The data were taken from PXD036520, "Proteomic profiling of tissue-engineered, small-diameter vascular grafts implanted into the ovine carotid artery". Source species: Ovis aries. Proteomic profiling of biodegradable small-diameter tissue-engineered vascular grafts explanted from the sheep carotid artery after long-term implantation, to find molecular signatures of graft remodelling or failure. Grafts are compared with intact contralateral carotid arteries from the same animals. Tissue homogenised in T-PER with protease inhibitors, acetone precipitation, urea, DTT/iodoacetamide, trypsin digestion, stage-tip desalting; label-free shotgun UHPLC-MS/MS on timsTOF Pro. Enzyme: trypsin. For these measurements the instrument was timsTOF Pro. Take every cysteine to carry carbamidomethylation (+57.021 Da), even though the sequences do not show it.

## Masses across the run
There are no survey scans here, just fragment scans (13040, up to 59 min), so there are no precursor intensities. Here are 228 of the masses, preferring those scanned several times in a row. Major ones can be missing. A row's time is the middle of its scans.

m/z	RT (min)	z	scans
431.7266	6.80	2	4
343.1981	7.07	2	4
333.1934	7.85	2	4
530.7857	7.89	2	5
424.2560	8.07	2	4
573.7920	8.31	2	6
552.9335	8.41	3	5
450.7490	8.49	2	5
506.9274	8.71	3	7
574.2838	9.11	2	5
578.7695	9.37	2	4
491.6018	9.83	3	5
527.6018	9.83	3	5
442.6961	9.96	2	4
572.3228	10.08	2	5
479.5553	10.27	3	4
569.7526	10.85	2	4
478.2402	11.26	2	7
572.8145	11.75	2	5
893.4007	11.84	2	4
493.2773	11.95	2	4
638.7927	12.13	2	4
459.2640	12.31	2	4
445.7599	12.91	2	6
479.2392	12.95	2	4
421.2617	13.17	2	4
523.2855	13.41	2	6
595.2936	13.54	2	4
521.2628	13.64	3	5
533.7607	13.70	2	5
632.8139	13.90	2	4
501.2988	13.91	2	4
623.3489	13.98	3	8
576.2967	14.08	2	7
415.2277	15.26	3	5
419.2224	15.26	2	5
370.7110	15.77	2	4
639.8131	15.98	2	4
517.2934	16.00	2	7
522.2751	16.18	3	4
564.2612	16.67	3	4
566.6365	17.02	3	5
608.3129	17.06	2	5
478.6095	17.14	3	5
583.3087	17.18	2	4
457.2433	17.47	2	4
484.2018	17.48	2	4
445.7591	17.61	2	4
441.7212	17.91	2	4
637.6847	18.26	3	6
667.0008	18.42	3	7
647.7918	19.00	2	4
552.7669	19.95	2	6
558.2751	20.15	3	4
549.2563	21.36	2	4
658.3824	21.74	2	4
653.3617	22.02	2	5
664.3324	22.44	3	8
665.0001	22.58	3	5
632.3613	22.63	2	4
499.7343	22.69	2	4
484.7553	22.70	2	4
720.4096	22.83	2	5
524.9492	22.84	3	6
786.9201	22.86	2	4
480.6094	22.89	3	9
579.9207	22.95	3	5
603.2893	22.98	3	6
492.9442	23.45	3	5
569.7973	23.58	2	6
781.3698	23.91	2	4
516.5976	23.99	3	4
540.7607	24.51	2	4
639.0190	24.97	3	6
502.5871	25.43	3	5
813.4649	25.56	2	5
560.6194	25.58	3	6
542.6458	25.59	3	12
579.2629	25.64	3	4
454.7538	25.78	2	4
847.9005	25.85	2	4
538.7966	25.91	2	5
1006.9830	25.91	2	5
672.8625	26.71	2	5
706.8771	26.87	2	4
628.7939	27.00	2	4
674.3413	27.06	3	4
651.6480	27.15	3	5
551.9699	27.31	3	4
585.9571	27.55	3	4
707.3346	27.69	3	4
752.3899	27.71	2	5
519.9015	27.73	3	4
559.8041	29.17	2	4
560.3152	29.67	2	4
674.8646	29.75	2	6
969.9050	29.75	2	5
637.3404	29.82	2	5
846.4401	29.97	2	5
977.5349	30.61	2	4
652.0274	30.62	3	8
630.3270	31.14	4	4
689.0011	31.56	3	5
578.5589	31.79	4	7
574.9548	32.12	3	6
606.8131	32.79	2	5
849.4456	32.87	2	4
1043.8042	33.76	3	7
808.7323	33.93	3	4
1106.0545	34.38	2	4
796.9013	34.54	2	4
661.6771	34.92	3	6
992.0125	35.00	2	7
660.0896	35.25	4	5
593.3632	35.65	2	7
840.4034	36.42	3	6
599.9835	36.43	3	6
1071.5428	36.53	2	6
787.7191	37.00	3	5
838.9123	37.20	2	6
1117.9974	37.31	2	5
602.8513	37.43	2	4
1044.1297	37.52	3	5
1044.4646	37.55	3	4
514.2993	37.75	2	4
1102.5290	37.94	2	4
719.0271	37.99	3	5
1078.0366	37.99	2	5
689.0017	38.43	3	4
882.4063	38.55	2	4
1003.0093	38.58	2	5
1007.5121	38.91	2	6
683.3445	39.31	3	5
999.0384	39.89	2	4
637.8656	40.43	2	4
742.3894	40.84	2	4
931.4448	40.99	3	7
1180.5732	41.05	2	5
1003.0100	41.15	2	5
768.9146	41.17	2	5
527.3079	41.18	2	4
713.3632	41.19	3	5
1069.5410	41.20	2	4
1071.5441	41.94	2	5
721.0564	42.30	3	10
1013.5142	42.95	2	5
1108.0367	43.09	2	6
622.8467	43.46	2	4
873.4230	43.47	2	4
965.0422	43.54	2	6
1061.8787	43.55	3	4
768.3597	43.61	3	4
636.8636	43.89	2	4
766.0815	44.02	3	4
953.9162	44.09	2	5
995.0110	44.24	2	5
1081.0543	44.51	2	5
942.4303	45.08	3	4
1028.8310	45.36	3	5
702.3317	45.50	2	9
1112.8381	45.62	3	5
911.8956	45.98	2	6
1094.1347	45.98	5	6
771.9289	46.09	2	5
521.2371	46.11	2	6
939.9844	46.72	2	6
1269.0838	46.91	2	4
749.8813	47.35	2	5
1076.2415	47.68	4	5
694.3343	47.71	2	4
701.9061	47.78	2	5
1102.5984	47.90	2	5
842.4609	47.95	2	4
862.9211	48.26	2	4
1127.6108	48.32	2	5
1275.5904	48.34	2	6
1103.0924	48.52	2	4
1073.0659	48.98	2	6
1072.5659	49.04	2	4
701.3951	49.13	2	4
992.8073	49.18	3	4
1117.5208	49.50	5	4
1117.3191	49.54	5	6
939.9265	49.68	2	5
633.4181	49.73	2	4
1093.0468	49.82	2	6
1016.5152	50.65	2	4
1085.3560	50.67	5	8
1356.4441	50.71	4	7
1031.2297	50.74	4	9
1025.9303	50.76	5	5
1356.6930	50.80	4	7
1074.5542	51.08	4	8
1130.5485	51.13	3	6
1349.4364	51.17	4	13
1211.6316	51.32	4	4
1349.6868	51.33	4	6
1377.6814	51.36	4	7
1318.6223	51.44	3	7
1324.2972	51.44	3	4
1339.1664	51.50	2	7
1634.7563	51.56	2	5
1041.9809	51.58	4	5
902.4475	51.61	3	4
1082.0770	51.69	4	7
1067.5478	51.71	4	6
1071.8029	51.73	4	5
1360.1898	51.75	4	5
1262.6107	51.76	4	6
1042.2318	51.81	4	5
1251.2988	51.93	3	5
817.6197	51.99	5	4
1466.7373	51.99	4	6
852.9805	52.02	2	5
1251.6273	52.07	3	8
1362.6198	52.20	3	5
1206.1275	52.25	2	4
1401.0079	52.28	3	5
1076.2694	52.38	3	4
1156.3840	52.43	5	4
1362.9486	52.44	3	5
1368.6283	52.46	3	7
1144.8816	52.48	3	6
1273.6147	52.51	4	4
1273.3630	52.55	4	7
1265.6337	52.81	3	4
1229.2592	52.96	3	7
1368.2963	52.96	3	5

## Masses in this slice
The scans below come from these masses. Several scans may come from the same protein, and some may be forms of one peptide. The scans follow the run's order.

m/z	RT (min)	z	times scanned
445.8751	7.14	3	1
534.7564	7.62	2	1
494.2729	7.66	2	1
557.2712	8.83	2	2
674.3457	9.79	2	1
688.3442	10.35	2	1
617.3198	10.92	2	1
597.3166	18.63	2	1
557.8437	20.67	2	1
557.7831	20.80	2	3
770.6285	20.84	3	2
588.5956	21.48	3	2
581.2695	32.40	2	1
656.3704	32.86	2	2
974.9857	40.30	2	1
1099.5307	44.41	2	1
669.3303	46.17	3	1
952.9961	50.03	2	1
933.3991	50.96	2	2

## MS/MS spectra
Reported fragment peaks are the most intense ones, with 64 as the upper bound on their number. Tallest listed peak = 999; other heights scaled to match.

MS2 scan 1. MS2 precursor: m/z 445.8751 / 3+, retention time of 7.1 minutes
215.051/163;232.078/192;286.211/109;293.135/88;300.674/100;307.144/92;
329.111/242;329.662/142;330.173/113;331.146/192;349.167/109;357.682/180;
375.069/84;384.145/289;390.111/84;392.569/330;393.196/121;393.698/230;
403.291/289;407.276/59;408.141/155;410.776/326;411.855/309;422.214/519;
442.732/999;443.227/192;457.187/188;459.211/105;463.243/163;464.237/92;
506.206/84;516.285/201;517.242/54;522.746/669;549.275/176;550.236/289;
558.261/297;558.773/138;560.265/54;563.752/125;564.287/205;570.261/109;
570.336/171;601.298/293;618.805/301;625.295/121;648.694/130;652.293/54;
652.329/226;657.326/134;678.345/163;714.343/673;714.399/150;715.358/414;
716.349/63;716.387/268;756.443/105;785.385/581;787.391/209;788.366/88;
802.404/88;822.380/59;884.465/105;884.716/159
Shortlist:
#1 GYACVAGGHCKR | 0.99
Protein: Granulin precursor (GRN, A0AC11BFY1)
Peak annotations:
215.051/163 (?);232.078/192 (?);286.211/109 (?);293.135/88 (?);300.674/100 (?);307.144/92 (?);
329.111/242 (?);329.662/142 (?);330.173/113 (?);331.146/192 (int. ACV);349.167/109 (y6-NH3++);357.682/180 (y6++);
375.069/84 (?);384.145/289 (?);390.111/84 (?);392.569/330 (?);393.196/121 (y7++);393.698/230 (?);
403.291/289 (?);407.276/59 (?);408.141/155 (?);410.776/326 (?);411.855/309 (?);422.214/519 (?);
442.732/999 (y8++);443.227/192 (?);457.187/188 (?);459.211/105 (?);463.243/163 (y3);464.237/92 (?);
506.206/84 (?);516.285/201 (?);517.242/54 (?);522.746/669 (y9++);549.275/176 (?);550.236/289 (?);
558.261/297 (y10++);558.773/138 (?);560.265/54 (?);563.752/125 (?);564.287/205 (?);570.261/109 (?);
570.336/171 (?);601.298/293 (?);618.805/301 (?);625.295/121 (?);648.694/130 (?);652.293/54 (?);
652.329/226 (?);657.326/134 (y5);678.345/163 (?);714.343/673 (y6);714.399/150 (?);715.358/414 (?);
716.349/63 (?);716.387/268 (?);756.443/105 (?);785.385/581 (y7);787.391/209 (?);788.366/88 (?);
802.404/88 (?);822.380/59 (?);884.465/105 (y8);884.716/159 (?)

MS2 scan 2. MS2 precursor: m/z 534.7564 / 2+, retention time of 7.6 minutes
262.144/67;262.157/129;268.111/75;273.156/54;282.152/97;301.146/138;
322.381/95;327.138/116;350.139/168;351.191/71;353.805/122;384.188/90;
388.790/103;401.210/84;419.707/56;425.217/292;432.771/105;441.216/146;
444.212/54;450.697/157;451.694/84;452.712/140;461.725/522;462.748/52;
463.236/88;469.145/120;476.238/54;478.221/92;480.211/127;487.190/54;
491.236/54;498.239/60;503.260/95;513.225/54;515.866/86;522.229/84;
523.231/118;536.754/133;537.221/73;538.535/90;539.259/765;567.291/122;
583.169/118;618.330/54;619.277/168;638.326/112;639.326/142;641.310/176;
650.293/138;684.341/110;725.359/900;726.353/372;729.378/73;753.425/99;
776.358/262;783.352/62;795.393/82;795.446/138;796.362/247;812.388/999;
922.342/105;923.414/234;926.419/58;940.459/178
Shortlist:
#1 GAQSSVNYSR | 0.99
Protein: Enoyl reductase (ER) domain-containing protein (JEQ12_003903, A0A836CYN5)
Peak annotations:
262.144/67 (?);262.157/129 (?);268.111/75 (?);273.156/54 (?);282.152/97 (?);301.146/138 (?);
322.381/95 (?);327.138/116 (?);350.139/168 (?);351.191/71 (?);353.805/122 (?);384.188/90 (?);
388.790/103 (?);401.210/84 (?);419.707/56 (?);425.217/292 (y3);432.771/105 (?);441.216/146 (?);
444.212/54 (?);450.697/157 (?);451.694/84 (?);452.712/140 (?);461.725/522 (y8-H2O++);462.748/52 (?);
463.236/88 (?);469.145/120 (?);476.238/54 (?);478.221/92 (?);480.211/127 (?);487.190/54 (?);
491.236/54 (?);498.239/60 (?);503.260/95 (?);513.225/54 (b6-NH3);515.866/86 (?);522.229/84 (y4-NH3);
523.231/118 (?);536.754/133 (?);537.221/73 (?);538.535/90 (?);539.259/765 (y4);567.291/122 (?);
583.169/118 (?);618.330/54 (?);619.277/168 (?);638.326/112 (y5);639.326/142 (?);641.310/176 (?);
650.293/138 (?);684.341/110 (?);725.359/900 (y6);726.353/372 (?);729.378/73 (?);753.425/99 (?);
776.358/262 (?);783.352/62 (?);795.393/82 (?);795.446/138 (?);796.362/247 (?);812.388/999 (y7);
922.342/105 (?);923.414/234 (y8-NH3);926.419/58 (?);940.459/178 (y8)

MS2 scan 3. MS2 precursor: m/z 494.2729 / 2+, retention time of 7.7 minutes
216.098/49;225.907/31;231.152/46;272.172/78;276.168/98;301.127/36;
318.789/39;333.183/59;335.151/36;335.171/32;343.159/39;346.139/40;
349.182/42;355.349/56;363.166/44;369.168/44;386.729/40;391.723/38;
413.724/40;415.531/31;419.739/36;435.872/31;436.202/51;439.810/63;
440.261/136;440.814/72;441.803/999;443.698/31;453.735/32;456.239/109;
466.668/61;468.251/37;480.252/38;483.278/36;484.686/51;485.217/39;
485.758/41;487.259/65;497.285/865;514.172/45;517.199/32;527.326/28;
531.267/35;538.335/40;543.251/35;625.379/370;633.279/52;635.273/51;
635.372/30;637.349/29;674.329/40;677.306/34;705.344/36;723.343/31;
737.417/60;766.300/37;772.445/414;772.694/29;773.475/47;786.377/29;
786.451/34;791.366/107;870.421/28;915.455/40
Shortlist:
#1 SQFKGPAPR | 0.99
Protein: Actin related protein 2/3 complex subunit 3 (ARPC3, A0AC11D6C4)
Peak annotations:
216.098/49 (b2);225.907/31 (?);231.152/46 (?);272.172/78 (y2);276.168/98 (?);301.127/36 (?);
318.789/39 (?);333.183/59 (?);335.151/36 (?);335.171/32 (a3);343.159/39 (?);346.139/40 (b3-NH3);
349.182/42 (?);355.349/56 (?);363.166/44 (b3);369.168/44 (?);386.729/40 (y7++);391.723/38 (?);
413.724/40 (?);415.531/31 (?);419.739/36 (?);435.872/31 (?);436.202/51 (?);439.810/63 (?);
440.261/136 (y4);440.814/72 (?);441.803/999 (?);443.698/31 (?);453.735/32 (?);456.239/109 (?);
466.668/61 (?);468.251/37 (?);480.252/38 (y5-NH3);483.278/36 (?);484.686/51 (?);485.217/39 (?);
485.758/41 (precursor-NH3++);487.259/65 (?);497.285/865 (y5);514.172/45 (?);517.199/32 (?);527.326/28 (?);
531.267/35 (?);538.335/40 (?);543.251/35 (?);625.379/370 (y6);633.279/52 (?);635.273/51 (?);
635.372/30 (?);637.349/29 (?);674.329/40 (?);677.306/34 (?);705.344/36 (?);723.343/31 (?);
737.417/60 (?);766.300/37 (?);772.445/414 (y7);772.694/29 (?);773.475/47 (?);786.377/29 (?);
786.451/34 (?);791.366/107 (?);870.421/28 (?);915.455/40 (?)

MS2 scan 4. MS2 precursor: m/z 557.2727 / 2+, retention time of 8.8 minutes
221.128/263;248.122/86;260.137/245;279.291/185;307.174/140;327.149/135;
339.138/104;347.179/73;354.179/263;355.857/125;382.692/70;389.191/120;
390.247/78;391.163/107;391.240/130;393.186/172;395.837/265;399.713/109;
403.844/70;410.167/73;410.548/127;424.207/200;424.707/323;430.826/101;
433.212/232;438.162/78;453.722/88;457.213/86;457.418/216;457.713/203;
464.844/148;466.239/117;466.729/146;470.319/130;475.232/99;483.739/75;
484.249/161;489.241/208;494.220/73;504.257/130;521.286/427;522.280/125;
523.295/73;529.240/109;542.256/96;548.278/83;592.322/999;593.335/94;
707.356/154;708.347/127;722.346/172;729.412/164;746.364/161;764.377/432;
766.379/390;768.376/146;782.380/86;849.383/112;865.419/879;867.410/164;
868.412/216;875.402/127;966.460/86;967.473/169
Shortlist:
#1 FTTGDAMSKR | 0.99
Protein: Coactosin like F-actin binding protein 1 (COTL1, A0AC11B638)
Peak annotations:
221.128/263 (a2);248.122/86 (?);260.137/245 (?);279.291/185 (?);307.174/140 (?);327.149/135 (?);
339.138/104 (?);347.179/73 (?);354.179/263 (y6++);355.857/125 (?);382.692/70 (y7++);389.191/120 (?);
390.247/78 (y3);391.163/107 (?);391.240/130 (?);393.186/172 (?);395.837/265 (?);399.713/109 (?);
403.844/70 (?);410.167/73 (?);410.548/127 (?);424.207/200 (y8-H2O++);424.707/323 (y8-NH3++);430.826/101 (?);
433.212/232 (y8++);438.162/78 (?);453.722/88 (?);457.213/86 (?);457.418/216 (?);457.713/203 (?);
464.844/148 (?);466.239/117 (?);466.729/146 (?);470.319/130 (?);475.232/99 (y9-NH3++);483.739/75 (y9++);
484.249/161 (?);489.241/208 (?);494.220/73 (?);504.257/130 (y4-NH3);521.286/427 (y4);522.280/125 (?);
523.295/73 (?);529.240/109 (?);542.256/96 (?);548.278/83 (?);592.322/999 (y5);593.335/94 (?);
707.356/154 (y6);708.347/127 (?);722.346/172 (?);729.412/164 (?);746.364/161 (y7-H2O);764.377/432 (y7);
766.379/390 (?);768.376/146 (?);782.380/86 (?);849.383/112 (?);865.419/879 (y8);867.410/164 (?);
868.412/216 (?);875.402/127 (?);966.460/86 (y9);967.473/169 (?)

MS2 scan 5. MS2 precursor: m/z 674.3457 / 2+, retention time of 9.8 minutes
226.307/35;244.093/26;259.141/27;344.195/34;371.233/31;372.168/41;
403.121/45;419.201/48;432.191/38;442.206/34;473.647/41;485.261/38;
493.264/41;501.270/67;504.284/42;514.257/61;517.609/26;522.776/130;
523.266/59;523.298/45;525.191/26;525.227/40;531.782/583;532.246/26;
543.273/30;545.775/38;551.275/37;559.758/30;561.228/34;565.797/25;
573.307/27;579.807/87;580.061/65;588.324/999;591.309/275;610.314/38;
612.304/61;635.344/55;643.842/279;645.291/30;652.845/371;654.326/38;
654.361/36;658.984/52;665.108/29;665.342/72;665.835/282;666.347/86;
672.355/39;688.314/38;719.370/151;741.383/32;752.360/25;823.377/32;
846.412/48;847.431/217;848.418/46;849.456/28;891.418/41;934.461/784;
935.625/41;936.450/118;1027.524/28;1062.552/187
Shortlist:
#1 (+43.01)-EIKSQQSEVTR | 0.80
Protein: SH3 domain-binding glutamic acid-rich-like protein (JEQ12_010068, A0A6P3E9B1), if the peptide is right
Peak annotations:
226.307/35 (?);244.093/26 (?);259.141/27 (y2-NH3);344.195/34 (int. KSQ);371.233/31 (?);372.168/41 (?);
403.121/45 (?);419.201/48 (?);432.191/38 (?);442.206/34 (?);473.647/41 (?);485.261/38 (?);
493.264/41 (?);501.270/67 (b4);504.284/42 (y4);514.257/61 (?);517.609/26 (?);522.776/130 (y9-H2O++);
523.266/59 (y9-NH3++);523.298/45 (?);525.191/26 (?);525.227/40 (?);531.782/583 (y9++);532.246/26 (?);
543.273/30 (?);545.775/38 (?);551.275/37 (?);559.758/30 (?);561.228/34 (?);565.797/25 (?);
573.307/27 (y5-H2O);579.807/87 (y10-NH3++);580.061/65 (?);588.324/999 (y10++);591.309/275 (y5);610.314/38 (?);
612.304/61 (b5-NH3);635.344/55 (?);643.842/279 (?);645.291/30 (?);652.845/371 (?);654.326/38 (?);
654.361/36 (?);658.984/52 (?);665.108/29 (?);665.342/72 (precursor-H2O++);665.835/282 (precursor-NH3++);666.347/86 (?);
672.355/39 (?);688.314/38 (?);719.370/151 (y6);741.383/32 (?);752.360/25 (?);823.377/32 (?);
846.412/48 (?);847.431/217 (y7);848.418/46 (?);849.456/28 (?);891.418/41 (?);934.461/784 (y8);
935.625/41 (?);936.450/118 (?);1027.524/28 (?);1062.552/187 (y9)

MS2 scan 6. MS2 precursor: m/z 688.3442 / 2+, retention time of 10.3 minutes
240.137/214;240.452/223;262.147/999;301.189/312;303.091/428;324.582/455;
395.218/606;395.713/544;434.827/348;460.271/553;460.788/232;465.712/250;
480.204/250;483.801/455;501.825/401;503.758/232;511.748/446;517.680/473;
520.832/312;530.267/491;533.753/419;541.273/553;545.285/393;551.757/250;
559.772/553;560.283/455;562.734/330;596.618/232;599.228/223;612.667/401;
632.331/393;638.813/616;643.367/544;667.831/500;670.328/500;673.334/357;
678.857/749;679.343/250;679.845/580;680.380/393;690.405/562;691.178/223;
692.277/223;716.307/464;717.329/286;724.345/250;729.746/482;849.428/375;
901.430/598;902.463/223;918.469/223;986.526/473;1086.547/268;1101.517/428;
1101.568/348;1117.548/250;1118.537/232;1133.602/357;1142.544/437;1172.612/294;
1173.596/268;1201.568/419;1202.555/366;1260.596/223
Shortlist:
#1 VSAAEEELRESR | 0.99
Protein: a variant or close relative of Ribosome binding protein 1 (RRBP1, A0AC11DIX6)
Peak annotations:
240.137/214 (b3-H2O);240.452/223 (?);262.147/999 (y2);301.189/312 (?);303.091/428 (?);324.582/455 (?);
395.218/606 (y6++);395.713/544 (?);434.827/348 (?);460.271/553 (?);460.788/232 (?);465.712/250 (?);
480.204/250 (?);483.801/455 (?);501.825/401 (?);503.758/232 (?);511.748/446 (?);517.680/473 (?);
520.832/312 (?);530.267/491 (y4-NH3);533.753/419 (?);541.273/553 (?);545.285/393 (?);551.757/250 (?);
559.772/553 (y9++);560.283/455 (?);562.734/330 (?);596.618/232 (?);599.228/223 (?);612.667/401 (?);
632.331/393 (?);638.813/616 (y11++);643.367/544 (?);667.831/500 (?);670.328/500 (?);673.334/357 (?);
678.857/749 (?);679.343/250 (precursor-H2O++);679.845/580 (?);680.380/393 (?);690.405/562 (?);691.178/223 (?);
692.277/223 (?);716.307/464 (b7);717.329/286 (?);724.345/250 (?);729.746/482 (?);849.428/375 (?);
901.430/598 (y7-NH3);902.463/223 (?);918.469/223 (y7);986.526/473 (?);1086.547/268 (?);1101.517/428 (y9-NH3);
1101.568/348 (?);1117.548/250 (?);1118.537/232 (y9);1133.602/357 (?);1142.544/437 (?);1172.612/294 (?);
1173.596/268 (?);1201.568/419 (b11);1202.555/366 (?);1260.596/223 (?)

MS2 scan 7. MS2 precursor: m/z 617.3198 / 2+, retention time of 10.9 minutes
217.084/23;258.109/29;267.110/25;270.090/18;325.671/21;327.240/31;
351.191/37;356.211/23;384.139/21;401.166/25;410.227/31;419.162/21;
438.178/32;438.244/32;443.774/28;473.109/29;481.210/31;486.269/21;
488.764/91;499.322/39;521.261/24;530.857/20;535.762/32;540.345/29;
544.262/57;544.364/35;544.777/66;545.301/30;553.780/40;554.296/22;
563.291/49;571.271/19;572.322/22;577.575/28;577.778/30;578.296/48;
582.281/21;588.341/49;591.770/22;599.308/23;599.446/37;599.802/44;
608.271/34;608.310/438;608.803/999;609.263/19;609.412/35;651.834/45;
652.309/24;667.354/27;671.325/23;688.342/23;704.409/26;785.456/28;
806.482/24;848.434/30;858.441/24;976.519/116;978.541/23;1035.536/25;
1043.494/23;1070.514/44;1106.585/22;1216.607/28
Shortlist:
#1 QETGLRLCEK | 0.85
Protein: Actin related protein 2/3 complex subunit 3 (ARPC3, A0AC11D6C4)
Peak annotations:
217.084/23 (?);258.109/29 (b2);267.110/25 (?);270.090/18 (?);325.671/21 (?);327.240/31 (?);
351.191/37 (?);356.211/23 (?);384.139/21 (?);401.166/25 (?);410.227/31 (?);419.162/21 (y3-NH3);
438.178/32 (?);438.244/32 (y7++);443.774/28 (?);473.109/29 (?);481.210/31 (?);486.269/21 (?);
488.764/91 (y8++);499.322/39 (?);521.261/24 (?);530.857/20 (?);535.762/32 (?);540.345/29 (?);
544.262/57 (b9++);544.364/35 (?);544.777/66 (y9-NH3++);545.301/30 (?);553.780/40 (?);554.296/22 (?);
563.291/49 (?);571.271/19 (?);572.322/22 (?);577.575/28 (?);577.778/30 (?);578.296/48 (?);
582.281/21 (?);588.341/49 (?);591.770/22 (?);599.308/23 (?);599.446/37 (?);599.802/44 (?);
608.271/34 (?);608.310/438 (precursor-H2O++);608.803/999 (precursor-NH3++);609.263/19 (?);609.412/35 (?);651.834/45 (?);
652.309/24 (?);667.354/27 (b6-H2O);671.325/23 (?);688.342/23 (y5-NH3);704.409/26 (?);785.456/28 (?);
806.482/24 (?);848.434/30 (?);858.441/24 (y7-NH3);976.519/116 (y8);978.541/23 (?);1035.536/25 (?);
1043.494/23 (?);1070.514/44 (?);1106.585/22 (?);1216.607/28 (?)

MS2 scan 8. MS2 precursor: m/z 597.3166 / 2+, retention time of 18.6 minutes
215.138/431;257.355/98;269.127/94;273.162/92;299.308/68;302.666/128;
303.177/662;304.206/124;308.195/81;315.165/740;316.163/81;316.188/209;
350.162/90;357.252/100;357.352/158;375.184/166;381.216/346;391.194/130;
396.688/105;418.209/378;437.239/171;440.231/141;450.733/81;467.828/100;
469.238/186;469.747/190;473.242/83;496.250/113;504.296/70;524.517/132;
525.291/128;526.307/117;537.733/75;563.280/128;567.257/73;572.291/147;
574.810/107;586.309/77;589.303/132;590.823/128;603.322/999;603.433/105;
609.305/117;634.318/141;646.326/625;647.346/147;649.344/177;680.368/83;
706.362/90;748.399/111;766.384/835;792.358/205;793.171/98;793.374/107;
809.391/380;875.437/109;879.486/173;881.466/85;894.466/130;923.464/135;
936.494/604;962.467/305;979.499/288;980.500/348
Shortlist:
#1 TLGLYGK(+43.01)DQR | 0.90
Protein: Uncharacterized protein (LOC105607169, A0AC11EII5)
Peak annotations:
215.138/431 (b2);257.355/98 (?);269.127/94 (?);273.162/92 (?);299.308/68 (?);302.666/128 (?);
303.177/662 (y2);304.206/124 (?);308.195/81 (?);315.165/740 (?);316.163/81 (?);316.188/209 (?);
350.162/90 (?);357.252/100 (?);357.352/158 (?);375.184/166 (?);381.216/346 (?);391.194/130 (int. GLYG);
396.688/105 (y6-NH3++);418.209/378 (y3);437.239/171 (?);440.231/141 (?);450.733/81 (?);467.828/100 (?);
469.238/186 (?);469.747/190 (?);473.242/83 (?);496.250/113 (?);504.296/70 (?);524.517/132 (?);
525.291/128 (?);526.307/117 (?);537.733/75 (?);563.280/128 (?);567.257/73 (?);572.291/147 (?);
574.810/107 (?);586.309/77 (?);589.303/132 (y4);590.823/128 (?);603.322/999 (?);603.433/105 (?);
609.305/117 (?);634.318/141 (?);646.326/625 (y5);647.346/147 (?);649.344/177 (?);680.368/83 (?);
706.362/90 (?);748.399/111 (?);766.384/835 (?);792.358/205 (y6-NH3);793.171/98 (?);793.374/107 (?);
809.391/380 (y6);875.437/109 (?);879.486/173 (?);881.466/85 (?);894.466/130 (?);923.464/135 (?);
936.494/604 (?);962.467/305 (y8-NH3);979.499/288 (y8);980.500/348 (y8 M+1)

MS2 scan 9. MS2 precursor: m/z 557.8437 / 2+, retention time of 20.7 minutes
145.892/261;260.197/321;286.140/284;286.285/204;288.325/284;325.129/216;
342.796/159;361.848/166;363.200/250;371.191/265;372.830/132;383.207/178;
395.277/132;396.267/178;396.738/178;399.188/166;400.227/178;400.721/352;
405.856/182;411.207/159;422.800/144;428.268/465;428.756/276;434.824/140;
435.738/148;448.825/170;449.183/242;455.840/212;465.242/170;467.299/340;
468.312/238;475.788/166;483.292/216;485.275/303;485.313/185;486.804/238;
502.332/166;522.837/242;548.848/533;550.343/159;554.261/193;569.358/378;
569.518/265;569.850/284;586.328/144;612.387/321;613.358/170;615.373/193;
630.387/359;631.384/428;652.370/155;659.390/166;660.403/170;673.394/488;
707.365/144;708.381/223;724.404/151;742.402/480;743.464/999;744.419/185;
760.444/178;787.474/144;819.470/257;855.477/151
Shortlist:
#1 AATKLQELLK | 0.95
Protein: Ribosome binding protein 1 (RRBP1, A0AC11DIX6)
Peak annotations:
145.892/261 (?);260.197/321 (y2);286.140/284 (?);286.285/204 (?);288.325/284 (?);325.129/216 (?);
342.796/159 (?);361.848/166 (?);363.200/250 (b7-NH3++);371.191/265 (int. LQE);372.830/132 (?);383.207/178 (?);
395.277/132 (?);396.267/178 (?);396.738/178 (?);399.188/166 (?);400.227/178 (?);400.721/352 (?);
405.856/182 (?);411.207/159 (?);422.800/144 (?);428.268/465 (?);428.756/276 (?);434.824/140 (?);
435.738/148 (?);448.825/170 (?);449.183/242 (?);455.840/212 (?);465.242/170 (?);467.299/340 (b5-H2O);
468.312/238 (?);475.788/166 (b9-H2O++);483.292/216 (?);485.275/303 (?);485.313/185 (b5);486.804/238 (y8++);
502.332/166 (y4);522.837/242 (?);548.848/533 (precursor-H2O++);550.343/159 (?);554.261/193 (?);569.358/378 (?);
569.518/265 (?);569.850/284 (?);586.328/144 (?);612.387/321 (?);613.358/170 (b6);615.373/193 (?);
630.387/359 (y5);631.384/428 (?);652.370/155 (?);659.390/166 (?);660.403/170 (?);673.394/488 (?);
707.365/144 (?);708.381/223 (?);724.404/151 (b7-H2O);742.402/480 (b7);743.464/999 (y6);744.419/185 (?);
760.444/178 (?);787.474/144 (?);819.470/257 (?);855.477/151 (b8)

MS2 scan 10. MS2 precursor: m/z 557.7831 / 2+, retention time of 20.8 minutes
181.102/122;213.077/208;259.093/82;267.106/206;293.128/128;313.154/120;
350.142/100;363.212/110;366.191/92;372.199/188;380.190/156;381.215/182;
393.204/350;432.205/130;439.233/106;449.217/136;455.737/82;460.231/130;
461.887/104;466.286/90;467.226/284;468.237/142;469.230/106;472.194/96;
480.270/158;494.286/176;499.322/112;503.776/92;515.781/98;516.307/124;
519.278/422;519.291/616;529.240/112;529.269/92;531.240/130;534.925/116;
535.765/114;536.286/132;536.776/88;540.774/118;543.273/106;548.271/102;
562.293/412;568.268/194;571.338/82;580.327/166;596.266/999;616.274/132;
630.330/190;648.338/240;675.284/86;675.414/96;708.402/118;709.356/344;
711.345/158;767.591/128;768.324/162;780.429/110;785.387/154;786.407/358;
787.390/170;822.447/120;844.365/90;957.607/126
Shortlist: none found

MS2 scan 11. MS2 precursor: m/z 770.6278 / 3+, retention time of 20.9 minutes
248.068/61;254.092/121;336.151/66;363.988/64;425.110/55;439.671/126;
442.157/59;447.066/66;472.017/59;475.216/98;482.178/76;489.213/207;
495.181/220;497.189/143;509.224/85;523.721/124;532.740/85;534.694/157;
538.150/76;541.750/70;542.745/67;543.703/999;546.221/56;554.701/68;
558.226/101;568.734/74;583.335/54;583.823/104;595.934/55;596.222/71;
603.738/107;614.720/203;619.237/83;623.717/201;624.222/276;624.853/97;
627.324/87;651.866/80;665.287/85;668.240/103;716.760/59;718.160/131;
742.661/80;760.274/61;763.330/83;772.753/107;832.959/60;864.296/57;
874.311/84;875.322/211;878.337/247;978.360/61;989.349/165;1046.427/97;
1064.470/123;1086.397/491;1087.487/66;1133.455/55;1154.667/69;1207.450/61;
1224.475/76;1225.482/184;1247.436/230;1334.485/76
Shortlist:
#1 DVKCDMEVSCPDDYTCCR | 0.90
Protein: Granulin precursor (GRN, A0AC11BFY1)
Peak annotations:
248.068/61 (int. SC);254.092/121 (?);336.151/66 (?);363.988/64 (?);425.110/55 (?);439.671/126 (b7++);
442.157/59 (?);447.066/66 (?);472.017/59 (?);475.216/98 (?);482.178/76 (?);489.213/207 (b8++);
495.181/220 (y3);497.189/143 (?);509.224/85 (?);523.721/124 (b9-H2O++);532.740/85 (?);534.694/157 (y8-H2O++);
538.150/76 (?);541.750/70 (?);542.745/67 (?);543.703/999 (y8++);546.221/56 (?);554.701/68 (?);
558.226/101 (?);568.734/74 (?);583.335/54 (?);583.823/104 (?);595.934/55 (?);596.222/71 (y4);
603.738/107 (b10-H2O++);614.720/203 (y9-H2O++);619.237/83 (?);623.717/201 (y9++);624.222/276 (y9++ M+1);624.853/97 (?);
627.324/87 (?);651.866/80 (?);665.287/85 (?);668.240/103 (?);716.760/59 (y11++);718.160/131 (?);
742.661/80 (?);760.274/61 (?);763.330/83 (?);772.753/107 (?);832.959/60 (?);864.296/57 (?);
874.311/84 (y6);875.322/211 (?);878.337/247 (b7);978.360/61 (?);989.349/165 (y7);1046.427/97 (b9-H2O);
1064.470/123 (?);1086.397/491 (y8);1087.487/66 (?);1133.455/55 (?);1154.667/69 (?);1207.450/61 (b10-NH3);
1224.475/76 (b10);1225.482/184 (?);1247.436/230 (?);1334.485/76 (?)

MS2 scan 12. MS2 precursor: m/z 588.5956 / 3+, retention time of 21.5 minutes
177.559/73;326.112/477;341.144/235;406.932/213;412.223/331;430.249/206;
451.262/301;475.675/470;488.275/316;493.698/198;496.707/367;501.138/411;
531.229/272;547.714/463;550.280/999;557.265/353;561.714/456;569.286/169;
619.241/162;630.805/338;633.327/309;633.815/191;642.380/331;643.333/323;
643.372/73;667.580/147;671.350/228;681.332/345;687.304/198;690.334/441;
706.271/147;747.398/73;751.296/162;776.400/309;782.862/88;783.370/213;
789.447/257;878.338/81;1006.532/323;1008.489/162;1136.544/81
Shortlist: unidentified

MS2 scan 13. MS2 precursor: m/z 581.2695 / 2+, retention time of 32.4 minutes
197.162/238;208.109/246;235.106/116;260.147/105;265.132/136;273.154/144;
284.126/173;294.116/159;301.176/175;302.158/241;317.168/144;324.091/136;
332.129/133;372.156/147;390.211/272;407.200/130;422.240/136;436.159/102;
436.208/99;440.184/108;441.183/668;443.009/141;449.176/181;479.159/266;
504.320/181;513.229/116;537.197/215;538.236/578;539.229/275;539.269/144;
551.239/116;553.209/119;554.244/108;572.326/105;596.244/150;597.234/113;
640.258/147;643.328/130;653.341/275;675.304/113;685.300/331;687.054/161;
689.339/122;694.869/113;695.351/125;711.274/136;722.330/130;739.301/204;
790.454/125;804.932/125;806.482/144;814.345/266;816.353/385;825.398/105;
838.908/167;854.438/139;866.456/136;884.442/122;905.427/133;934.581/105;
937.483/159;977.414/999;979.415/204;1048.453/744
Shortlist:
#1 IAYEFMEMK | 0.99
Protein: Adenosine deaminase (ADA, A0AC11BFP1)
Peak annotations:
197.162/238 (?);208.109/246 (?);235.106/116 (?);260.147/105 (?);265.132/136 (?);273.154/144 (?);
284.126/173 (?);294.116/159 (?);301.176/175 (?);302.158/241 (?);317.168/144 (?);324.091/136 (?);
332.129/133 (?);372.156/147 (?);390.211/272 (?);407.200/130 (y3);422.240/136 (?);436.159/102 (?);
436.208/99 (?);440.184/108 (int. YEF);441.183/668 (?);443.009/141 (?);449.176/181 (?);479.159/266 (?);
504.320/181 (?);513.229/116 (?);537.197/215 (?);538.236/578 (y4);539.229/275 (?);539.269/144 (?);
551.239/116 (?);553.209/119 (?);554.244/108 (?);572.326/105 (?);596.244/150 (?);597.234/113 (?);
640.258/147 (?);643.328/130 (?);653.341/275 (?);675.304/113 (?);685.300/331 (y5);687.054/161 (?);
689.339/122 (?);694.869/113 (?);695.351/125 (?);711.274/136 (?);722.330/130 (?);739.301/204 (?);
790.454/125 (?);804.932/125 (?);806.482/144 (?);814.345/266 (y6);816.353/385 (?);825.398/105 (?);
838.908/167 (?);854.438/139 (?);866.456/136 (?);884.442/122 (?);905.427/133 (?);934.581/105 (?);
937.483/159 (?);977.414/999 (y7);979.415/204 (?);1048.453/744 (y8)

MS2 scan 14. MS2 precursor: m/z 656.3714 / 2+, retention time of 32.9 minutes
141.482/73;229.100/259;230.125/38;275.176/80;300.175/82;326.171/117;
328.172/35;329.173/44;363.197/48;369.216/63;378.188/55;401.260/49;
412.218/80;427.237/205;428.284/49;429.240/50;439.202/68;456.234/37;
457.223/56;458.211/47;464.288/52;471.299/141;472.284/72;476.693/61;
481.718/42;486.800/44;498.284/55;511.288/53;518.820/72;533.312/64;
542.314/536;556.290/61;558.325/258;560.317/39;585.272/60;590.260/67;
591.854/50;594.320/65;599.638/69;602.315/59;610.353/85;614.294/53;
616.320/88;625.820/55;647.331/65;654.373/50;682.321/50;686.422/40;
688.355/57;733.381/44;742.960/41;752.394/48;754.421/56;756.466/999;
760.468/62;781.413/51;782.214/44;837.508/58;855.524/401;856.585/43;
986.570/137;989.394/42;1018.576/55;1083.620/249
Shortlist:
#1 EVPMVVVSPVGAK | 0.99
Protein: Ribosome binding protein 1 (RRBP1, A0AC11DIX6)
Peak annotations:
141.482/73 (?);229.100/259 (int. PM);230.125/38 (?);275.176/80 (y3);300.175/82 (?);326.171/117 (b3);
328.172/35 (int. VPM);329.173/44 (?);363.197/48 (?);369.216/63 (?);378.188/55 (?);401.260/49 (?);
412.218/80 (?);427.237/205 (int. VPMV);428.284/49 (?);429.240/50 (?);439.202/68 (b4-H2O);456.234/37 (?);
457.223/56 (?);458.211/47 (?);464.288/52 (?);471.299/141 (y5);472.284/72 (?);476.693/61 (?);
481.718/42 (?);486.800/44 (?);498.284/55 (?);511.288/53 (?);518.820/72 (?);533.312/64 (y11-H2O++);
542.314/536 (y11++);556.290/61 (b5);558.325/258 (y6);560.317/39 (?);585.272/60 (?);590.260/67 (?);
591.854/50 (y12++);594.320/65 (?);599.638/69 (?);602.315/59 (?);610.353/85 (?);614.294/53 (?);
616.320/88 (?);625.820/55 (?);647.331/65 (?);654.373/50 (?);682.321/50 (?);686.422/40 (?);
688.355/57 (?);733.381/44 (?);742.960/41 (?);752.394/48 (?);754.421/56 (b7);756.466/999 (y8);
760.468/62 (?);781.413/51 (?);782.214/44 (?);837.508/58 (y9-H2O);855.524/401 (y9);856.585/43 (?);
986.570/137 (y10);989.394/42 (?);1018.576/55 (?);1083.620/249 (y11)

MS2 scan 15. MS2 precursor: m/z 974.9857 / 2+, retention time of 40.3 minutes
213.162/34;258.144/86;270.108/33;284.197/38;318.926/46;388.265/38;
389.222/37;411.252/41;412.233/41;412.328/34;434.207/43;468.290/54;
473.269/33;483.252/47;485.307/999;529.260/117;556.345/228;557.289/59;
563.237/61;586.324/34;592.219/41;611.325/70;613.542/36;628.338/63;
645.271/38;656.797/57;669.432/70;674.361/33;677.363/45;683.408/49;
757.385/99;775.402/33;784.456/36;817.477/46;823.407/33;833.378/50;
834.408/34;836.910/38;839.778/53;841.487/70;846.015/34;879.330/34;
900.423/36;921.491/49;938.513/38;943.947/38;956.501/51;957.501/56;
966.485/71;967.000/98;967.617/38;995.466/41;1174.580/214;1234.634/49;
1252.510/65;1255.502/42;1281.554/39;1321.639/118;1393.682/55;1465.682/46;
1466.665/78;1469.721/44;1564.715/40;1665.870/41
Shortlist:
#1 LVATDGAFSMDGDIAPLQK | 0.99
Protein: 2-amino-3-ketobutyrate coenzyme A ligase, mitochondrial (JEQ12_015121, A0A836D8E6)
Peak annotations:
213.162/34 (b2);258.144/86 (y2-NH3);270.108/33 (?);284.197/38 (b3);318.926/46 (?);388.265/38 (?);
389.222/37 (?);411.252/41 (?);412.233/41 (?);412.328/34 (?);434.207/43 (?);468.290/54 (y4-NH3);
473.269/33 (?);483.252/47 (?);485.307/999 (y4);529.260/117 (?);556.345/228 (y5);557.289/59 (b6);
563.237/61 (?);586.324/34 (?);592.219/41 (?);611.325/70 (?);613.542/36 (?);628.338/63 (b7);
645.271/38 (?);656.797/57 (?);669.432/70 (y6);674.361/33 (?);677.363/45 (?);683.408/49 (?);
757.385/99 (b8-H2O);775.402/33 (b8);784.456/36 (y7);817.477/46 (?);823.407/33 (?);833.378/50 (y16++);
834.408/34 (?);836.910/38 (?);839.778/53 (?);841.487/70 (y8);846.015/34 (?);879.330/34 (?);
900.423/36 (?);921.491/49 (?);938.513/38 (y9-H2O);943.947/38 (?);956.501/51 (y9);957.501/56 (y9 M+1);
966.485/71 (precursor-NH3++);967.000/98 (?);967.617/38 (?);995.466/41 (?);1174.580/214 (y11);1234.634/49 (?);
1252.510/65 (?);1255.502/42 (?);1281.554/39 (?);1321.639/118 (y12);1393.682/55 (?);1465.682/46 (?);
1466.665/78 (?);1469.721/44 (?);1564.715/40 (y15);1665.870/41 (?)

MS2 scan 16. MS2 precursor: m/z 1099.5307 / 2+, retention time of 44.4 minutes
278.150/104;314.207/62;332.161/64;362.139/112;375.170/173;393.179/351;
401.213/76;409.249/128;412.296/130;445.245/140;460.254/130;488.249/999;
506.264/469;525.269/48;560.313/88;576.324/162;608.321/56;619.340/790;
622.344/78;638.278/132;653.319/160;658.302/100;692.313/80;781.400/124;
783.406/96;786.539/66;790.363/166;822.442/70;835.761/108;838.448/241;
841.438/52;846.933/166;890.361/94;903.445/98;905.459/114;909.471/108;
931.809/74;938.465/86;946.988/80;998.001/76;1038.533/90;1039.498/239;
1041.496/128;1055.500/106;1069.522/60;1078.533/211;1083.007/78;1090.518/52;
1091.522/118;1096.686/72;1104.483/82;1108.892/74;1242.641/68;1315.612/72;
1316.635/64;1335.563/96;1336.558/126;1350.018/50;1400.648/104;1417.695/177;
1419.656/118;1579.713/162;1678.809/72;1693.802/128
Shortlist:
#1 (+43.01)-YVSLIYTNYEAGKEDYVK | 0.40
Protein: Uncharacterized protein (LOC105607169, A0AC11EII5), if the peptide is right
Peak annotations:
278.150/104 (a2);314.207/62 (int. SLI);332.161/64 (?);362.139/112 (?);375.170/173 (b3-H2O);393.179/351 (b3);
401.213/76 (?);409.249/128 (y3);412.296/130 (?);445.245/140 (?);460.254/130 (?);488.249/999 (b4-H2O);
506.264/469 (b4);525.269/48 (?);560.313/88 (?);576.324/162 (?);608.321/56 (?);619.340/790 (b5);
622.344/78 (?);638.278/132 (?);653.319/160 (y5);658.302/100 (y11++);692.313/80 (?);781.400/124 (y6);
783.406/96 (?);786.539/66 (?);790.363/166 (y13++);822.442/70 (?);835.761/108 (?);838.448/241 (?);
841.438/52 (?);846.933/166 (?);890.361/94 (?);903.445/98 (y15++);905.459/114 (?);909.471/108 (y8);
931.809/74 (?);938.465/86 (y16-NH3++);946.988/80 (?);998.001/76 (?);1038.533/90 (?);1039.498/239 (?);
1041.496/128 (?);1055.500/106 (?);1069.522/60 (?);1078.533/211 (?);1083.007/78 (?);1090.518/52 (precursor-H2O++);
1091.522/118 (?);1096.686/72 (?);1104.483/82 (?);1108.892/74 (?);1242.641/68 (?);1315.612/72 (y11);
1316.635/64 (?);1335.563/96 (?);1336.558/126 (?);1350.018/50 (?);1400.648/104 (b12-NH3);1417.695/177 (?);
1419.656/118 (?);1579.713/162 (y13);1678.809/72 (?);1693.802/128 (?)

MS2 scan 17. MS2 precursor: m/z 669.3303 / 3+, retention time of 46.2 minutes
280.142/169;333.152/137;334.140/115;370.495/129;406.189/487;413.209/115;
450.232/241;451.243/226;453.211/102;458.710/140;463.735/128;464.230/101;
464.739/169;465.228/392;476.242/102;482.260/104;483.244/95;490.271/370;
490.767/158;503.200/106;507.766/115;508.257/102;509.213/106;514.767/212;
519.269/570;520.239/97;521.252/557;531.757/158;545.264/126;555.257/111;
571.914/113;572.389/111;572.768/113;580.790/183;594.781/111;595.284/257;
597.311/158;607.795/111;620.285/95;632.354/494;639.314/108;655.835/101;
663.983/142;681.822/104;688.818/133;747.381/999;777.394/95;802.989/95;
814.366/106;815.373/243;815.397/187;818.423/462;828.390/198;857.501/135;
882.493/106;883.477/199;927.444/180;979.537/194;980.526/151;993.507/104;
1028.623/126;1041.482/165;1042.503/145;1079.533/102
Shortlist:
#1 VNVHFCGINFADILACR | 0.99
Protein: Enoyl reductase (ER) domain-containing protein (JEQ12_003903, A0A836CYN5)
Peak annotations:
280.142/169 (?);333.152/137 (?);334.140/115 (int. FAD);370.495/129 (?);406.189/487 (y3);413.209/115 (?);
450.232/241 (?);451.243/226 (?);453.211/102 (?);458.710/140 (?);463.735/128 (?);464.230/101 (b8++);
464.739/169 (?);465.228/392 (?);476.242/102 (?);482.260/104 (?);483.244/95 (y8++);490.271/370 (?);
490.767/158 (?);503.200/106 (?);507.766/115 (?);508.257/102 (?);509.213/106 (?);514.767/212 (?);
519.269/570 (y4);520.239/97 (?);521.252/557 (b9++);531.757/158 (y9-NH3++);545.264/126 (?);555.257/111 (?);
571.914/113 (?);572.389/111 (?);572.768/113 (?);580.790/183 (?);594.781/111 (b10++);595.284/257 (?);
597.311/158 (b5);607.795/111 (?);620.285/95 (?);632.354/494 (y5);639.314/108 (?);655.835/101 (?);
663.983/142 (?);681.822/104 (?);688.818/133 (?);747.381/999 (y6);777.394/95 (?);802.989/95 (?);
814.366/106 (b7);815.373/243 (?);815.397/187 (?);818.423/462 (y7);828.390/198 (?);857.501/135 (?);
882.493/106 (?);883.477/199 (?);927.444/180 (b8);979.537/194 (?);980.526/151 (?);993.507/104 (?);
1028.623/126 (?);1041.482/165 (b9);1042.503/145 (?);1079.533/102 (y9)

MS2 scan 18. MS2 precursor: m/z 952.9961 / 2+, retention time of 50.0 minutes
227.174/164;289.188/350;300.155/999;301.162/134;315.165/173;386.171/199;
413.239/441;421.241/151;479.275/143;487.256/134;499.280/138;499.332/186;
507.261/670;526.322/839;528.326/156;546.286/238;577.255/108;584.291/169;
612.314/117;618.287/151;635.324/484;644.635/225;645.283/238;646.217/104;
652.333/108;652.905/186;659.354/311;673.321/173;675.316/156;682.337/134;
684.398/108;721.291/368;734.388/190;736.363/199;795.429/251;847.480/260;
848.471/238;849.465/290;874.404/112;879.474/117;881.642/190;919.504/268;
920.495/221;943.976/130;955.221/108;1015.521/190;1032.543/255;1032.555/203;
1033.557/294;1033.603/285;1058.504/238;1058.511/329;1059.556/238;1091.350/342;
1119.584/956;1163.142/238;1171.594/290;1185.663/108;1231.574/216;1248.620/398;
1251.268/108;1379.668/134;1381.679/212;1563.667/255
Shortlist:
#1 ALDLLMESNAIVQSMAAK | 0.99
Protein: 2-amino-3-ketobutyrate coenzyme A ligase, mitochondrial (JEQ12_015121, A0A836D8E6)
Peak annotations:
227.174/164 (int. LL);289.188/350 (y3);300.155/999 (b3);301.162/134 (?);315.165/173 (int. VQS);386.171/199 (?);
413.239/441 (b4);421.241/151 (?);479.275/143 (?);487.256/134 (int. LLME);499.280/138 (?);499.332/186 (?);
507.261/670 (y5);526.322/839 (b5);528.326/156 (?);546.286/238 (?);577.255/108 (?);584.291/169 (?);
612.314/117 (?);618.287/151 (y6-NH3);635.324/484 (y6);644.635/225 (?);645.283/238 (?);646.217/104 (?);
652.333/108 (?);652.905/186 (?);659.354/311 (?);673.321/173 (?);675.316/156 (?);682.337/134 (?);
684.398/108 (?);721.291/368 (?);734.388/190 (y7);736.363/199 (?);795.429/251 (?);847.480/260 (y8);
848.471/238 (?);849.465/290 (?);874.404/112 (?);879.474/117 (?);881.642/190 (?);919.504/268 (?);
920.495/221 (?);943.976/130 (precursor-H2O++);955.221/108 (?);1015.521/190 (y10-NH3);1032.543/255 (?);1032.555/203 (y10);
1033.557/294 (?);1033.603/285 (?);1058.504/238 (?);1058.511/329 (b10);1059.556/238 (?);1091.350/342 (?);
1119.584/956 (y11);1163.142/238 (?);1171.594/290 (b11);1185.663/108 (?);1231.574/216 (?);1248.620/398 (y12);
1251.268/108 (?);1379.668/134 (y13);1381.679/212 (?);1563.667/255 (?)

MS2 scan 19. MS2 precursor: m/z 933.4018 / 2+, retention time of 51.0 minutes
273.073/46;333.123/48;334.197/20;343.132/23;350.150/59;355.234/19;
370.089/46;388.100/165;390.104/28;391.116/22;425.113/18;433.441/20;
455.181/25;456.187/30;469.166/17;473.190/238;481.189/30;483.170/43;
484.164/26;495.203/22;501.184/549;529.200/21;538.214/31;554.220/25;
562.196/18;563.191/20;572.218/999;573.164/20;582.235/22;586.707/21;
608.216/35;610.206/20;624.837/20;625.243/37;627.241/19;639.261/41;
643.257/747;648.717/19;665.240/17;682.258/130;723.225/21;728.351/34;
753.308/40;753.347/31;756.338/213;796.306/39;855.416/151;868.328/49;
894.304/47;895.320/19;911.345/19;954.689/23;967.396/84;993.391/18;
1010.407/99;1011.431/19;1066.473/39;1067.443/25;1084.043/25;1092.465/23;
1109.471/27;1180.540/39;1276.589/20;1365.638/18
Shortlist: unknown

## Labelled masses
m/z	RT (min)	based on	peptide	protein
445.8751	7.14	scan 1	GYACVAGGHCKR	GRN
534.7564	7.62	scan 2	GAQSSVNYSR	Enoyl reductase (ER) domain-containing protein (A0A836CYN5)
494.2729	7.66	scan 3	SQFKGPAPR	ARPC3
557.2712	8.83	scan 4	FTTGDAMSKR	COTL1
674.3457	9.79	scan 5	(+43.01)-EIKSQQSEVTR (uncertain)	SH3 domain-binding glutamic acid-rich-like protein (A0A6P3E9B1), if the peptide is right
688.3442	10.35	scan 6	VSAAEEELRESR	a variant or close relative of RRBP1
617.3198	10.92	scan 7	QETGLRLCEK	ARPC3
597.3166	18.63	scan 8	TLGLYGK(+43.01)DQR	Uncharacterized protein (A0AC11EII5)
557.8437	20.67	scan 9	AATKLQELLK	RRBP1
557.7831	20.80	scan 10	unassigned	-
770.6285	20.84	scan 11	DVKCDMEVSCPDDYTCCR	GRN
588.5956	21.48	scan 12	unassigned	-
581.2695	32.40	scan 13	IAYEFMEMK	ADA
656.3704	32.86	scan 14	EVPMVVVSPVGAK	RRBP1
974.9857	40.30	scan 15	LVATDGAFSMDGDIAPLQK	2-amino-3-ketobutyrate coenzyme A ligase, mitochondrial (A0A836D8E6)
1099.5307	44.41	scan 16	(+43.01)-YVSLIYTNYEAGKEDYVK (only a guess)	Uncharacterized protein (A0AC11EII5), if the peptide is right
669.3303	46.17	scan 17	VNVHFCGINFADILACR	Enoyl reductase (ER) domain-containing protein (A0A836CYN5)
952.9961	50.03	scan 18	ALDLLMESNAIVQSMAAK	2-amino-3-ketobutyrate coenzyme A ligase, mitochondrial (A0A836D8E6)
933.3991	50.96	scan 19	unassigned	-

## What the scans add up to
- Scans 1 and 11: 2 peptides of Granulin precursor (GRN, A0AC11BFY1). These scans cover residues 275-292 and 401-412 of its 617 residues.
- Scans 2 and 17: 2 peptides of Enoyl reductase (ER) domain-containing protein (JEQ12_003903, A0A836CYN5). These scans cover residues 55-71 and 208-217 of its 349 residues.
- Scans 3 and 7: 2 peptides of Actin related protein 2/3 complex subunit 3 (ARPC3, A0AC11D6C4). These scans cover residues 26-34 and 138-147 of its 178 residues.
- Scans 6, 9 and 14: 3 peptides of Ribosome binding protein 1 (RRBP1, A0AC11DIX6) or of its close relatives.
- Scans 15 and 18: 2 peptides of 2-amino-3-ketobutyrate coenzyme A ligase, mitochondrial (JEQ12_015121, A0A836D8E6). These scans cover residues 198-216 and 309-326 of its 822 residues.